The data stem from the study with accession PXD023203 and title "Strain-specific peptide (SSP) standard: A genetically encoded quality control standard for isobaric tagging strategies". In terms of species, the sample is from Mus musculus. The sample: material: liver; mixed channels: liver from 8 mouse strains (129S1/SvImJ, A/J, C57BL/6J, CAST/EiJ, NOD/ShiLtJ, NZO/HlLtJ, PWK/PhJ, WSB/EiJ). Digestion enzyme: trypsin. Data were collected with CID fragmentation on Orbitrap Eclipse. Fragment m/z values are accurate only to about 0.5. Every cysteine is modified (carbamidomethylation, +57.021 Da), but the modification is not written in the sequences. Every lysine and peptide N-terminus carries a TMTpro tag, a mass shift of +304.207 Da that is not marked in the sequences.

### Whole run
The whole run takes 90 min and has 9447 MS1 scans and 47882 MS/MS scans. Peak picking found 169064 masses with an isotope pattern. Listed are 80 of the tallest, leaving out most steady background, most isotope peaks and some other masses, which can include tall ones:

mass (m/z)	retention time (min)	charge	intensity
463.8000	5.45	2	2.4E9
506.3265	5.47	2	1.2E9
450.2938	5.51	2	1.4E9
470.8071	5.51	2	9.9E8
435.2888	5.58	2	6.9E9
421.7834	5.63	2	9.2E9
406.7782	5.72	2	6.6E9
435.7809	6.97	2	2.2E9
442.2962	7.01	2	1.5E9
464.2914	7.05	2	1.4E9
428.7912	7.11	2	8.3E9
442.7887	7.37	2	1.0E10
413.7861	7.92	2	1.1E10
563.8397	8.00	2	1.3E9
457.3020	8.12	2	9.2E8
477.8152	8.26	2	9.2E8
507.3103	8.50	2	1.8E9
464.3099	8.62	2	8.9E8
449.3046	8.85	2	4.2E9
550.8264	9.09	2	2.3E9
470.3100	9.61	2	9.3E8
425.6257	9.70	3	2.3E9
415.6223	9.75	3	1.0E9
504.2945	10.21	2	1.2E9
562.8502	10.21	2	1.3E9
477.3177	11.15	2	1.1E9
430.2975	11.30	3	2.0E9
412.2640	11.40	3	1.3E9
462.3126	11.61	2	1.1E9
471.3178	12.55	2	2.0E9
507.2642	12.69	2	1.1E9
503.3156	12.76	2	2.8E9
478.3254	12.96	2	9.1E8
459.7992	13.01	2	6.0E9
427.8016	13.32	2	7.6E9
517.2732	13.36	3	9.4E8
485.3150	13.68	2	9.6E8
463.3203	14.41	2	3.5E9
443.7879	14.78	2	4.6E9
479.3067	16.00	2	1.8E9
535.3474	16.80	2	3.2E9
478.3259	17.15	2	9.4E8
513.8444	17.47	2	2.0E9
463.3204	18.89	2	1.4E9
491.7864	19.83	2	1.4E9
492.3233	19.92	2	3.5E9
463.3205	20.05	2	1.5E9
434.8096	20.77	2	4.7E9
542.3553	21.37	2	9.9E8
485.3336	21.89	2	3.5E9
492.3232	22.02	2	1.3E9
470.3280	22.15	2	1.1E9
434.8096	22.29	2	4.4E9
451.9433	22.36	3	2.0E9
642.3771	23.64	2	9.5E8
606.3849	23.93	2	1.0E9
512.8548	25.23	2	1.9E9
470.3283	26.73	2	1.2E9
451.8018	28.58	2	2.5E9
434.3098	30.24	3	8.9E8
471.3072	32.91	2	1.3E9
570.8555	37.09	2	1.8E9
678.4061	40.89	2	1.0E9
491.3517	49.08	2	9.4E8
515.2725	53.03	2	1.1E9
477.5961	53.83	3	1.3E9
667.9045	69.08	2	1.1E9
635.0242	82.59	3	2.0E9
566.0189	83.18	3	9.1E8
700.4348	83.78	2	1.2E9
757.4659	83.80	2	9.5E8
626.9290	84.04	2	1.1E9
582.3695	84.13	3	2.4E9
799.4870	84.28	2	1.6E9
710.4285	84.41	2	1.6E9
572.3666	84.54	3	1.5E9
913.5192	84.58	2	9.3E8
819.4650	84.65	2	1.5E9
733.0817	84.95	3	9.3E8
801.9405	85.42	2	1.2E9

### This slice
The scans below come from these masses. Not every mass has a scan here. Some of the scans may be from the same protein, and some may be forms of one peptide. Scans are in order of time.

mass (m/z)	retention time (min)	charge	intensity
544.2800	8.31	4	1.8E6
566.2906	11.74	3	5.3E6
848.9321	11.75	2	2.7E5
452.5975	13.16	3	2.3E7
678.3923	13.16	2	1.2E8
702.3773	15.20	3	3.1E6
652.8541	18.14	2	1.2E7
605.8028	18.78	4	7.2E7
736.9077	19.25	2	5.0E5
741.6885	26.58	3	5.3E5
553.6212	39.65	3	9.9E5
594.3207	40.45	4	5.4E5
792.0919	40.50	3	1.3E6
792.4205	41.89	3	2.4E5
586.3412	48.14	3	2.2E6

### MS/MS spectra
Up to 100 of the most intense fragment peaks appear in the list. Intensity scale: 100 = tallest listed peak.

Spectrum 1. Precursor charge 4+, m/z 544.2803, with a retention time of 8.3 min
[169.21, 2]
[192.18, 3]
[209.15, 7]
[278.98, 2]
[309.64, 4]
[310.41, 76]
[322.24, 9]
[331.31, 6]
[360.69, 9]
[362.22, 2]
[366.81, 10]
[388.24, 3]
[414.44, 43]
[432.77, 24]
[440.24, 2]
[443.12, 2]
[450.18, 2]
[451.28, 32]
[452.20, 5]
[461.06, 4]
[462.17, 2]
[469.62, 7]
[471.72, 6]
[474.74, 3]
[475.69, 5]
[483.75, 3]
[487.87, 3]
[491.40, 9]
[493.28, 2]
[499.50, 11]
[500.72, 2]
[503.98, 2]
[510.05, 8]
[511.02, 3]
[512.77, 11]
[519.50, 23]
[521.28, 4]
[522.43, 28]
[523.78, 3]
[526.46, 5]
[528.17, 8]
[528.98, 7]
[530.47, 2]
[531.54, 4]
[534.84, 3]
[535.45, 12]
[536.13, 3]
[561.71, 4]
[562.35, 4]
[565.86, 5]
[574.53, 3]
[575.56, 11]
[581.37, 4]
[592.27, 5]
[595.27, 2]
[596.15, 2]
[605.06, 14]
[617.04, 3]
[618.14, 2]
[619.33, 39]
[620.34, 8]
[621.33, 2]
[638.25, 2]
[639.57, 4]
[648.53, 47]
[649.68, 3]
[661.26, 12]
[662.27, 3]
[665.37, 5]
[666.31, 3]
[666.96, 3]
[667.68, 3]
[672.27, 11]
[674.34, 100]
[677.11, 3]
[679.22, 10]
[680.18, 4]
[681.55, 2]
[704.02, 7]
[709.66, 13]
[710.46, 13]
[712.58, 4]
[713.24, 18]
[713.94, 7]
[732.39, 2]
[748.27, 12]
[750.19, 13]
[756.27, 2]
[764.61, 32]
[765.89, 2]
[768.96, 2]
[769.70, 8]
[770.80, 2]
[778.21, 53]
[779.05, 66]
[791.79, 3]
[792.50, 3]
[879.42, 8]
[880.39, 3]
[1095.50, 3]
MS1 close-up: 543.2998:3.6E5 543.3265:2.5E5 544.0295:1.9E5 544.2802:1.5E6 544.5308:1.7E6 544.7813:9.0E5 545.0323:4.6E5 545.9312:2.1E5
Ion assignments: 451.28 y1 +K | 522.43 y2 +A | 619.33 y3 +P | 310.41 y3^2+ | 756.27 y4 +H | 414.44 y5^2+ +A | 360.69 y7^3+ +HD | 648.53 y9^2+ +SE | 432.77 y9^3+ | 713.24 y10^2+ +E | 748.27 y11^2+ +A | 499.50 y11^3+ | 791.79 y12^2+ +S | 362.22 b1 +G | 491.40 b2 +E | 592.27 b3 +T | 679.22 b4 +S | 750.19 b5 +A | 879.42 b6 +E | 1095.50 b8 +SE | 674.34 b10^2+ +HD | 709.66 b11^2+ +A | 778.21 b12^2+ +H | 519.50 b12^3+ | 575.56 b14^3+ +PA | 661.26 b4-H2O | 605.06 y8^2+ or y14^3+ | 452.20 y1 M+1 | 620.34 y3 M+1 | 662.27 b4-H2O M+1 | 680.18 b4 M+1 | 880.39 b6 M+1
Top candidate: GETSAESEHDAHPAK (0.99)
From: Na(+)/H(+) exchange regulatory cofactor NHE-RF3 (Pdzk1, Q9JIL4)

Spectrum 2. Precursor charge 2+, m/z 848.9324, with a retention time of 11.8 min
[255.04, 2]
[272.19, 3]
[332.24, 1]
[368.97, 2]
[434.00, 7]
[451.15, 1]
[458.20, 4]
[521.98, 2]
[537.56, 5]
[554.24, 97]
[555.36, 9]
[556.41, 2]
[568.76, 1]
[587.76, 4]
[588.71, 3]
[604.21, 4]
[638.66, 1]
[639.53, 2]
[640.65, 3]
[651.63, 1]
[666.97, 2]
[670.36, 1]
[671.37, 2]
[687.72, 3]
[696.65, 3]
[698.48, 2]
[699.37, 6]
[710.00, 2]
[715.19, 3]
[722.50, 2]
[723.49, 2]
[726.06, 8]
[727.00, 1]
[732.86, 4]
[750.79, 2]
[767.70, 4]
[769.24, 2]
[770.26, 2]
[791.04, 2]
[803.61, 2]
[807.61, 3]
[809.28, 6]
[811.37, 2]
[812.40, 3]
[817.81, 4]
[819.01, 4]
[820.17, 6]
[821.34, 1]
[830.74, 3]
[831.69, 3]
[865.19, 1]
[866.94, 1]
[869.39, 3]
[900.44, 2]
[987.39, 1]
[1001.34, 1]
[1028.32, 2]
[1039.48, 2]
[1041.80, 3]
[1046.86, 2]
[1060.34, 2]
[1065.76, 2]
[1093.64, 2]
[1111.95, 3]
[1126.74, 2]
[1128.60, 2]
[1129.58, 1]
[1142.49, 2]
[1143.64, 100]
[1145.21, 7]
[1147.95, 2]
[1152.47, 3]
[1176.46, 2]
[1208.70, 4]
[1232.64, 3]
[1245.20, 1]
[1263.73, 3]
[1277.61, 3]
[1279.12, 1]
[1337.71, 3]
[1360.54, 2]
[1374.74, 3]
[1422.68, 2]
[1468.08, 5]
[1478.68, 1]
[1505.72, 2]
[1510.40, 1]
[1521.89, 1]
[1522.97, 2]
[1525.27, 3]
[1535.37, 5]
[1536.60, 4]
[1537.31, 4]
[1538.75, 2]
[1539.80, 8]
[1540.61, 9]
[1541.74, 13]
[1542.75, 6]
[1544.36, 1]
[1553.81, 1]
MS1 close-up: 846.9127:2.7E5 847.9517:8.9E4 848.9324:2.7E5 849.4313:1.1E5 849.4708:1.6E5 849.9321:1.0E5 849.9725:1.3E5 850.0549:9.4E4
Ion assignments: 272.19 y2 +PR | 554.24 y5 +PAN | 869.39 y8 +SLD | 1263.73 y11 +HQE | 699.37 b3 +EHQ | 1143.64 b7 | 671.37 a3 | 555.36 y5 M+1
Top candidate: EHQESLDPANPR (0.99)
From: Cytochrome P450 2C44 (Cyp2c23, E9Q5K4)

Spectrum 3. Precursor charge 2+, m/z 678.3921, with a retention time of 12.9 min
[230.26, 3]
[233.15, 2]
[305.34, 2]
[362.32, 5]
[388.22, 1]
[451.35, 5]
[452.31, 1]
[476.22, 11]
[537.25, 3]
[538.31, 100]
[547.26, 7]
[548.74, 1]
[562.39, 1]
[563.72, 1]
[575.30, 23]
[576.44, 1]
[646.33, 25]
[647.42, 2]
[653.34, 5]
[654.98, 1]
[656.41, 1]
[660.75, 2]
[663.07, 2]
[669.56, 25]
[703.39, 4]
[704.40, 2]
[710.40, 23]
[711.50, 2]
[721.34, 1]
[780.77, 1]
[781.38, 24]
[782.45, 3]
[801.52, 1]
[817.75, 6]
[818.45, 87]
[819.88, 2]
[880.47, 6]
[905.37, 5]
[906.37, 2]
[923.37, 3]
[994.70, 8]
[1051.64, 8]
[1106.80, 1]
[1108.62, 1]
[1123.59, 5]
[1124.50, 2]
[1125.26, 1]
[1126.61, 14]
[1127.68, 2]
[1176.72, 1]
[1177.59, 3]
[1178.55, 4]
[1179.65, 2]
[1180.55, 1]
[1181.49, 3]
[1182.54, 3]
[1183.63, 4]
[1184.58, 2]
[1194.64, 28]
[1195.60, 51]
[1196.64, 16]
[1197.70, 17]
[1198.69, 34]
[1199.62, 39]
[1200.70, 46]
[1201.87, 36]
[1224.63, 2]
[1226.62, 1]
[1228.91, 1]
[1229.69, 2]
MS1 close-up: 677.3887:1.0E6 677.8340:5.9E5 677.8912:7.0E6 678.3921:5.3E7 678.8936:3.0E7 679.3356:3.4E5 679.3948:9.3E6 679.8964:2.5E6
Ion assignments: 451.35 y1 +K | 538.31 y2 +S | 653.34 y3 +D | 710.40 y4 +G | 781.38 y5 +A | 880.47 y6 +V | 994.70 y7 +N | 362.32 b1 +G | 476.22 b2 +N | 575.30 b3 +V | 646.33 b4 +A | 703.39 b5 +G | 818.45 b6 +D | 905.37 b7 +S | 547.26 a3 | 669.56 parent-H2O^2+ | 452.31 y1 M+1 | 576.44 b3 M+1 | 647.42 b4 M+1 | 704.40 b5 M+1 | 711.50 y4 M+1 | 782.45 y5 M+1 | 906.37 b7 M+1
Top candidate: GNVAGDSK (0.99)
From: Elongation factor 1-alpha 1 (Eef1a1, P10126)

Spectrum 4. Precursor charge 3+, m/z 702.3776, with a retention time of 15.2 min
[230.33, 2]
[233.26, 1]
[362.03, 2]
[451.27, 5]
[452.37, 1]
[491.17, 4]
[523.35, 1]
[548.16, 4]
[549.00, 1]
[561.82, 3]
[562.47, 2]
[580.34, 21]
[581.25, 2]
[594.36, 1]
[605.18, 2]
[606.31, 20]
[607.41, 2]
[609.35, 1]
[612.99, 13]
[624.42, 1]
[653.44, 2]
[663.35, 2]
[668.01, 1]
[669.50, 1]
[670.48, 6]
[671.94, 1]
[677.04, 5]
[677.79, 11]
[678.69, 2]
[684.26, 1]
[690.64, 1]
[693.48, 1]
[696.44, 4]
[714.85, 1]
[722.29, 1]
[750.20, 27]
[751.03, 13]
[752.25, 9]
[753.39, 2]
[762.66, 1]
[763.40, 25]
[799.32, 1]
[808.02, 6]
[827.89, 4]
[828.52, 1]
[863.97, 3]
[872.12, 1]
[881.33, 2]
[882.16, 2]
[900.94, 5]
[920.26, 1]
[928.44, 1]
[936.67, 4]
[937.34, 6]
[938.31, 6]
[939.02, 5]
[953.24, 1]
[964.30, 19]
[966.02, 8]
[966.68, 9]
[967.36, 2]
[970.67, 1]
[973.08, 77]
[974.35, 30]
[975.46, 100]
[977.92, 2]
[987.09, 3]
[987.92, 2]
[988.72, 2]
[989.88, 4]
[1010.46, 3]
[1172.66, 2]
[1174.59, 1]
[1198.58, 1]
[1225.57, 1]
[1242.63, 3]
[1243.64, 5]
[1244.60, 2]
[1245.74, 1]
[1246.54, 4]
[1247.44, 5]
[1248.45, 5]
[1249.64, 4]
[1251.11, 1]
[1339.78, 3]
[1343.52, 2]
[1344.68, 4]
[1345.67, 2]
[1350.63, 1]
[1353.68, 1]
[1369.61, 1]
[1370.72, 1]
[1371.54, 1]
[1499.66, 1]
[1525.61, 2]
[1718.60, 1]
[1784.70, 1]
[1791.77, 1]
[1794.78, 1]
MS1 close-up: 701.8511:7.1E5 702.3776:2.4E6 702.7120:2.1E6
Ion assignments: 451.27 y1 +K | 580.34 y2 +E | 1010.46 y6 | 750.20 y8^2+ +GK | 808.02 y9^2+ +D | 362.03 b1 +G | 491.17 b2 +E | 606.31 b3 +D | 663.35 b4 +G | 548.16 b5^2+ +K | 612.99 b6^2+ +E | 677.79 b7^2+ +E | 1525.61 b9 +GD | 763.40 b9^2+ | 827.89 b10^2+ +E | 562.47 y2-H2O | 696.44 parent-H2O^3+ | 452.37 y1 M+1 | 581.25 y2 M+1 | 607.41 b3 M+1
Top candidate: GEDGKEEGDEK (0.99)
From: High mobility group nucleosome-binding domain-containing protein 5 (Hmgn5, Q9JL35)

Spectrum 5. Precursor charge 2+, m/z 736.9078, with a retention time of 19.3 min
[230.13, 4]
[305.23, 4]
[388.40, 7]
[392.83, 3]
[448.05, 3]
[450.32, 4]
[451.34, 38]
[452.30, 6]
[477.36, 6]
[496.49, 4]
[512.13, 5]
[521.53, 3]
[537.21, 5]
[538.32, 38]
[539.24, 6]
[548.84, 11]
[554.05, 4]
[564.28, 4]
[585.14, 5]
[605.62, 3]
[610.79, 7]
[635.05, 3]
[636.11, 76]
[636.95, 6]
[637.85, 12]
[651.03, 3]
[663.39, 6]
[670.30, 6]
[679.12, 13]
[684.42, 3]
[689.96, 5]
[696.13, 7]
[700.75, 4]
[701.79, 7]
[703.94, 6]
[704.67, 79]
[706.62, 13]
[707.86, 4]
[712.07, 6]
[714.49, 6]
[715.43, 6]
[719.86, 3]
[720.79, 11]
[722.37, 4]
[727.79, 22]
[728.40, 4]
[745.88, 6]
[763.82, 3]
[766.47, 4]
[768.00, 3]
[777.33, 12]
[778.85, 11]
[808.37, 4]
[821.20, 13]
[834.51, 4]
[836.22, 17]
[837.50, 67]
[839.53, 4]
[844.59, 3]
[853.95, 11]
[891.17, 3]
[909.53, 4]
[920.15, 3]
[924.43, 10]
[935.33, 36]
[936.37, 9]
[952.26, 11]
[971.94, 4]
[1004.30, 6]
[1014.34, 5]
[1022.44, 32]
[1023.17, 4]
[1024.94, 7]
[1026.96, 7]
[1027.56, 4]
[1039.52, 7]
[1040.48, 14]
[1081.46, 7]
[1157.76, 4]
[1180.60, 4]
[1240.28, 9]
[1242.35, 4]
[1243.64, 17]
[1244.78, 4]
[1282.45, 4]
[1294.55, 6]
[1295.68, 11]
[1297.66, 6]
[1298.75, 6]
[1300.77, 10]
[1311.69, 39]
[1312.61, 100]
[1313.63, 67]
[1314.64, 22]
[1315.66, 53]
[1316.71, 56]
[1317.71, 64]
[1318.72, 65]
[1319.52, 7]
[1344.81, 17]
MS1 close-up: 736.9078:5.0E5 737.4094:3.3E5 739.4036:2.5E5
Ion assignments: 451.34 y1 +K | 538.32 y2 +S | 766.47 y4 +EV | 837.50 y5 +A | 952.26 y6 +D | 1081.46 y7 +E | 636.11 b3 +SED | 836.22 b5 +AE | 935.33 b6 +V | 1022.44 b7 +S | 727.79 parent-H2O^2+ | 452.30 y1 M+1 | 539.24 y2 M+1 | 636.95 b3 M+1 | 936.37 b6 M+1
Top candidate: SEDAEVSK (0.99)
From: High mobility group nucleosome-binding domain-containing protein 5 (Hmgn5, Q9JL35)

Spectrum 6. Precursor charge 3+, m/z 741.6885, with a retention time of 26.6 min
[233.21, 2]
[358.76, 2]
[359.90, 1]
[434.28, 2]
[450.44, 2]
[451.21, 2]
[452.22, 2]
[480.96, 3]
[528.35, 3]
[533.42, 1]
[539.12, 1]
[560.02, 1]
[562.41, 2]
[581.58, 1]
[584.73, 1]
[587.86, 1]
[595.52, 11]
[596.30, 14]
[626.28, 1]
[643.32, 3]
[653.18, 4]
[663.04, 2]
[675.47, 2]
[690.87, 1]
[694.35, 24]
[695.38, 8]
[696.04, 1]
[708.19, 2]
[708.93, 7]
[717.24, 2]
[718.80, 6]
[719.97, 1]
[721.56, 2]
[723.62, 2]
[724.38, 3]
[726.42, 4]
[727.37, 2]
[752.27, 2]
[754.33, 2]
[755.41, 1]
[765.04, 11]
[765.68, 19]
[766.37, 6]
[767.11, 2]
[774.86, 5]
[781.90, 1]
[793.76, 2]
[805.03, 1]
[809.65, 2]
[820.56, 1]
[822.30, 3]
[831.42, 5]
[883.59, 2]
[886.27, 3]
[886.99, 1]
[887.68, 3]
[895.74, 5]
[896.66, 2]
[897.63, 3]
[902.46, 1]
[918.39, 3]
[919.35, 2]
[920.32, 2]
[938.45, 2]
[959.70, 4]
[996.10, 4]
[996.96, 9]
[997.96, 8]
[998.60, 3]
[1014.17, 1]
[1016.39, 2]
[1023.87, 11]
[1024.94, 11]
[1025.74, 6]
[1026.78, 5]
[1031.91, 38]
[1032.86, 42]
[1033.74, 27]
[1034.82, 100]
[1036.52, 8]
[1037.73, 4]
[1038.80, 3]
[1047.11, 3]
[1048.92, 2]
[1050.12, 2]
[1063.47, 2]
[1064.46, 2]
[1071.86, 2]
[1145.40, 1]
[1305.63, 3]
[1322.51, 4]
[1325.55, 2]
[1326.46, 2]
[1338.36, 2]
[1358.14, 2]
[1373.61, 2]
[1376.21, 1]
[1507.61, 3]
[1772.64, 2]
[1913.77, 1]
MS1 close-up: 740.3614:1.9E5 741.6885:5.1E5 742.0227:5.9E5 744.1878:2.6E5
Ion assignments: 451.21 y1 +K | 694.35 y4 +GGE | 938.45 y6 +ED | 595.52 y8^2+ +TE[Cation:Na] | 1305.63 y9 +D | 653.18 y9^2+ | 774.86 y11^2+ +NE | 831.42 y12^2+ +I | 895.74 y13^2+ +Q | 675.47 b3 +EQI | 918.39 b5 +NE | 643.32 b8^2+ +DTE[Cation:Na] | 765.04 b10^2+ +ED | 1772.64 b13 +GGE | 708.93 y10-H2O^2+ | 1016.39 b6-NH3 | 695.38 y4 M+1
Top candidate: EQINEDTEEDGGEK, carrying a sodium ion in place of a proton (+21.982 Da) at an undetermined site (0.90)
From: High mobility group nucleosome-binding domain-containing protein 5 (Hmgn5, Q9JL35)

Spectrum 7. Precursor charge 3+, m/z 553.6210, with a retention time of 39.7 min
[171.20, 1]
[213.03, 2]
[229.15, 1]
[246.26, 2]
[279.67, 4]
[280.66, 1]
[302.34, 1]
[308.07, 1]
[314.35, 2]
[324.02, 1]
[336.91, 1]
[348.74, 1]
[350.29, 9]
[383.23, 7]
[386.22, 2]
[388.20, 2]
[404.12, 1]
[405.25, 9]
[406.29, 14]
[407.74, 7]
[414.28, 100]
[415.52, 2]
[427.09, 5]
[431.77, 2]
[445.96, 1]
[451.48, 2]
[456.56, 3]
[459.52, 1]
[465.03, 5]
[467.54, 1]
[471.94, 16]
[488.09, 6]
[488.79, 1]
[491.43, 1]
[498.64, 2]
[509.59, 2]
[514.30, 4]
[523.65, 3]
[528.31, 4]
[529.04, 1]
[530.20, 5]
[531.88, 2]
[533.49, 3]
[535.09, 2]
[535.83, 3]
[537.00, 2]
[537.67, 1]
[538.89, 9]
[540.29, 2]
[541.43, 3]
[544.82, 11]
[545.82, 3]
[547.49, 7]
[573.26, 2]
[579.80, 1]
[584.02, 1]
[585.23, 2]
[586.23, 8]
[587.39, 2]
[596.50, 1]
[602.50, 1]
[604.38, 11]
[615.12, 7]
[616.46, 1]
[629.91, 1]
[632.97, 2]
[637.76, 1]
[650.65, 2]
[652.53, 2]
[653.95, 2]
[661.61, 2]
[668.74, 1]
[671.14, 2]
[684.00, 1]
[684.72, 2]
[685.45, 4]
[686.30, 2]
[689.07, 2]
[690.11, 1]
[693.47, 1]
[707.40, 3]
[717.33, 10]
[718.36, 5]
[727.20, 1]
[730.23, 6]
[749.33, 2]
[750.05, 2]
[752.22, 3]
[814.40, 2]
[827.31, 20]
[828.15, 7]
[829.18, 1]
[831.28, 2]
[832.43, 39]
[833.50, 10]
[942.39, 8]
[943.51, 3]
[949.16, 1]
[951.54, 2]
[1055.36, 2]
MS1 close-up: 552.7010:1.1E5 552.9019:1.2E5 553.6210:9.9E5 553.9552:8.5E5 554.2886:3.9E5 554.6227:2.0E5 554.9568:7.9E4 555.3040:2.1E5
Ion assignments: 383.23 y3 +HAR | 514.30 y4 +M | 615.12 y5 +T | 730.23 y6 +D | 827.31 y7 +P | 414.28 y7^2+ | 942.39 y8 +D | 471.94 y8^2+ | 528.31 y9^2+ +L | 406.29 b1 +T | 604.38 b3 +PT | 717.33 b4 +L | 832.43 b5 +D | 573.26 b8^2+ +PDT | 707.40 b10^2+ +MH | 405.25 y7-H2O^2+ | 586.23 b3-H2O | 587.39 b3-H2O M+1 | 718.36 b4 M+1 | 828.15 y7 M+1 | 833.50 b5 M+1 | 943.51 y8 M+1
Top candidate: TPTLDPDTMHAR (0.99)
From: Tripartite motif-containing protein 14 (Trim14, Q8BVW3)

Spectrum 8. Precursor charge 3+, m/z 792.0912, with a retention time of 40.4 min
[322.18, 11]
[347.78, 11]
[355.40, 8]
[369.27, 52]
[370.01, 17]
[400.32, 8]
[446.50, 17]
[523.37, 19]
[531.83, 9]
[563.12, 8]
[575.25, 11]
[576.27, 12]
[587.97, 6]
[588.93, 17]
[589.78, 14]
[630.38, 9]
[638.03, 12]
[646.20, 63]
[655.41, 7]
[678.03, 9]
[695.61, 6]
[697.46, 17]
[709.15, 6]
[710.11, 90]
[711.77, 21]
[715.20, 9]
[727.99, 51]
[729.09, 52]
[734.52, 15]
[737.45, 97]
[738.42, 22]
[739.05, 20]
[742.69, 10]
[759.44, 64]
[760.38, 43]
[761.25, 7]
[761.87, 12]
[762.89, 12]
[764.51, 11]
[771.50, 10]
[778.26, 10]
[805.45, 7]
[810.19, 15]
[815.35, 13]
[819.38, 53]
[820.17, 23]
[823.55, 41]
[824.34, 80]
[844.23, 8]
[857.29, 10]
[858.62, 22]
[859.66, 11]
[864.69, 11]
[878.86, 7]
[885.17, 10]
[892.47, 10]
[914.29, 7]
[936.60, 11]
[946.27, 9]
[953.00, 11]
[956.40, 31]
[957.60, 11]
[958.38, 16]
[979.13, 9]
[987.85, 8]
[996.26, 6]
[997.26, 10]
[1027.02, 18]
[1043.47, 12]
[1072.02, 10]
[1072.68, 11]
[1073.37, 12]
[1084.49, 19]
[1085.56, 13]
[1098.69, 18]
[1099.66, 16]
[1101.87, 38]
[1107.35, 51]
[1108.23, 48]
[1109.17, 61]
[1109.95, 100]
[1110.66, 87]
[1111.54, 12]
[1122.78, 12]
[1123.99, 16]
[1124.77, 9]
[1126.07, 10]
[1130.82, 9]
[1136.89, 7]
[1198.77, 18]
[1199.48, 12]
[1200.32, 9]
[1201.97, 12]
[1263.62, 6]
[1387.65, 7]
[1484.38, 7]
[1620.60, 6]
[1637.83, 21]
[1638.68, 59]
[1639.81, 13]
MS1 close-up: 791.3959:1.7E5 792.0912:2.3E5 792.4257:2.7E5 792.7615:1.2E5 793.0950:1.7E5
Ion assignments: 400.32 y3 +QPR | 857.29 y7 | 956.40 y8 +V | 1084.49 y10 +GA | 742.69 y14^2+ | 1637.83 y16 +PG | 819.38 y16^2+ | 737.45 b1 +K | 369.27 b1^2+ | 446.50 b3^2+ +PG | 523.37 b5^2+ +PG | 588.93 b6^2+ +M | 646.20 b7^2+ +N | 710.11 b9^2+ +GA | 759.44 b10^2+ +V | 824.34 b11^2+ +E | 953.00 b13^2+ +PC | 987.85 b14^2+ +A | 1620.60 y16-NH3 | 979.13 b14-H2O^2+ | 738.42 b1 M+1 | 957.60 y8 M+1 | 1085.56 y10 M+1
Top candidate: KPGPGMNGAVEPCAQPR (0.99)
From: Na(+)/H(+) exchange regulatory cofactor NHE-RF3 (Pdzk1, Q9JIL4)

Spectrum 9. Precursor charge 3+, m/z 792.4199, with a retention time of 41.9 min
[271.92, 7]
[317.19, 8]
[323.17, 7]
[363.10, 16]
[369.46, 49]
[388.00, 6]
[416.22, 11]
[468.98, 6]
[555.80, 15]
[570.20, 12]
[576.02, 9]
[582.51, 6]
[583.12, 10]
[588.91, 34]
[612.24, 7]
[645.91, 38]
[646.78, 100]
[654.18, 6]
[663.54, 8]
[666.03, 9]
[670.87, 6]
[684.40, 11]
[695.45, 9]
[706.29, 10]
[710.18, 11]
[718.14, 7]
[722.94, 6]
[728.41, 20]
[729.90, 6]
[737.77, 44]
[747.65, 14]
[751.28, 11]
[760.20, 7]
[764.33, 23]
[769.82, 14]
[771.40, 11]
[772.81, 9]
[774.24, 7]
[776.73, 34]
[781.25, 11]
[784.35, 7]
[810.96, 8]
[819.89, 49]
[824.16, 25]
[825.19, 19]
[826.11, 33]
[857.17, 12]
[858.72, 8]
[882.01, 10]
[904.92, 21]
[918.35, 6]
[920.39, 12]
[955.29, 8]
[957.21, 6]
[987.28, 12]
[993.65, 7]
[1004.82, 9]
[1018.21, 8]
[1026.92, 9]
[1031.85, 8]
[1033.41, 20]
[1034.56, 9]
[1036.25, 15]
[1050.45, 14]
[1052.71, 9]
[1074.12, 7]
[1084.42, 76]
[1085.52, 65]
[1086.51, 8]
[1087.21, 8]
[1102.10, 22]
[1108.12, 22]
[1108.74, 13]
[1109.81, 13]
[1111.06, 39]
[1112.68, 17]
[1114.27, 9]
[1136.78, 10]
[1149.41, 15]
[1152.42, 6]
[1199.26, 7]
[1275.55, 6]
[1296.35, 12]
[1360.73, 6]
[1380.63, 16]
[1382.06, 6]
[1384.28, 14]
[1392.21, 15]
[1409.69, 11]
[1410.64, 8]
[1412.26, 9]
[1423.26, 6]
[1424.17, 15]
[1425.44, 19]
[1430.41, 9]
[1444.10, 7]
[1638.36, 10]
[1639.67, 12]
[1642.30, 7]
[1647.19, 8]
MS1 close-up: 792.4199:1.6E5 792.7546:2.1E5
Against scan 8, the neutral mass is about 0.99 Da heavier. Shared peaks include scan 8's b1, b1^2+, b6^2+ and y10.
Ion assignments: 728.41 y6 | 1084.42 y10 | 771.40 y15^2+ | 819.89 y16^2+ +P | 737.77 b1 +K | 369.46 b1^2+ | 588.91 b6^2+ | 646.78 b7^2+ +N[Deamidated] | 760.20 b10^2+ +GAV | 1052.71 b15^2+ | 810.96 y16-H2O^2+ | 666.03 y12^2+ or b8-H2O^2+ | 1085.52 y10 M+1
Top candidate: KPGPGMN[Deamidated]GAVEPCAQPR (0.95)
From: Na(+)/H(+) exchange regulatory cofactor NHE-RF3 (Pdzk1, Q9JIL4)

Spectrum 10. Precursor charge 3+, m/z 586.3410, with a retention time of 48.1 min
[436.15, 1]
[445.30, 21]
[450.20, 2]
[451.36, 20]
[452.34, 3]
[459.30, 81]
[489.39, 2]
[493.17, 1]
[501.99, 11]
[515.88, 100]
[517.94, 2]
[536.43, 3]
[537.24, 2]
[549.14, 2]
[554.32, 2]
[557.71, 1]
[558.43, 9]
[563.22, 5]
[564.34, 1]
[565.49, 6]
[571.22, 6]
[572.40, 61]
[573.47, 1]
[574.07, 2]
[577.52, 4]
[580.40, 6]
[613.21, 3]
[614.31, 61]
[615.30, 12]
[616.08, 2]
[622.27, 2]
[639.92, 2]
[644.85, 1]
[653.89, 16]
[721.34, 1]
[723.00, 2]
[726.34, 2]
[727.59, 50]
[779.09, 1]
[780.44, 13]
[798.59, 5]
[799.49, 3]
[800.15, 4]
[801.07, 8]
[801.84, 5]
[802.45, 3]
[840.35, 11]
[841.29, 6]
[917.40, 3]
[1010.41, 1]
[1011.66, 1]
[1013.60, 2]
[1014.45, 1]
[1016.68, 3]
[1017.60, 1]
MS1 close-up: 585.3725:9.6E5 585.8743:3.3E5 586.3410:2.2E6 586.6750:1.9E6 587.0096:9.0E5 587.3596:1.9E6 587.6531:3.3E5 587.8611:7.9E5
Ion assignments: 451.36 y1 +K | 614.31 y2 +Y | 727.59 y3 +I | 840.35 y4 +L | 489.39 y5^2+ +H | 780.44 b5 | 917.40 b6 +H | 459.30 b6^2+ | 515.88 b7^2+ +L | 572.40 b8^2+ +I | 653.89 b9^2+ +Y | 452.34 y1 M+1 | 615.30 y2 M+1 | 841.29 y4 M+1
Top candidate: STT[Formyl]TGHLIYK (0.45); alternatively S[Formyl]TTTGHLIYK (0.15); alternatively ST[Formyl]TTGHLIYK (0.15); alternatively STTT[Formyl]GHLIYK (0.10)
From: Elongation factor 1-alpha 1 (Eef1a1, P10126) (or a close relative)

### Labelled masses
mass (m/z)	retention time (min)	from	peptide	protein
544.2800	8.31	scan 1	GETSAESEHDAHPAK	Pdzk1
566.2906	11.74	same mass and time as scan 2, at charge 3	EHQESLDPANPR	Cyp2c23
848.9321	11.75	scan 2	EHQESLDPANPR	Cyp2c23
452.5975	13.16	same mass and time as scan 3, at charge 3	GNVAGDSK	Eef1a1
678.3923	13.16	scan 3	GNVAGDSK	Eef1a1
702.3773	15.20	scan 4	GEDGKEEGDEK	Hmgn5
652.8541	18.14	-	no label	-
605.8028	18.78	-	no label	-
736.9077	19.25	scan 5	SEDAEVSK	Hmgn5
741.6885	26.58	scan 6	EQINEDTEEDGGEK and a sodium ion in place of a proton (+21.982 Da), position not fixed by the fragments	Hmgn5
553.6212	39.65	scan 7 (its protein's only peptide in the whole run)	TPTLDPDTMHAR	Trim14 (rests on one peptide)
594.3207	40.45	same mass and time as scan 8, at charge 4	KPGPGMNGAVEPCAQPR	Pdzk1
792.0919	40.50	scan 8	KPGPGMNGAVEPCAQPR	Pdzk1
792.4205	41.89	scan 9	KPGPGMN[Deamidated]GAVEPCAQPR	Pdzk1
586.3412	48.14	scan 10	STT[Formyl]TGHLIYK (site uncertain)	Eef1a1 (or a close relative)

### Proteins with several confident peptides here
- Scans 1, 8 and 9: 2 peptides of Na(+)/H(+) exchange regulatory cofactor NHE-RF3 (Pdzk1, Q9JIL4). These scans cover residues 118-134 and 486-500 of its 519 residues.
- Scans 3 and 10: 2 peptides of Elongation factor 1-alpha 1 (Eef1a1, P10126). These scans cover residues 21-30 and 323-330 of its 462 residues. 1 of the peptides could also come from a close relative.
- Scans 4, 5 and 6: 3 peptides of High mobility group nucleosome-binding domain-containing protein 5 (Hmgn5, Q9JL35). These scans cover residues 99-112, 167-174 and 185-195 of its 406 residues.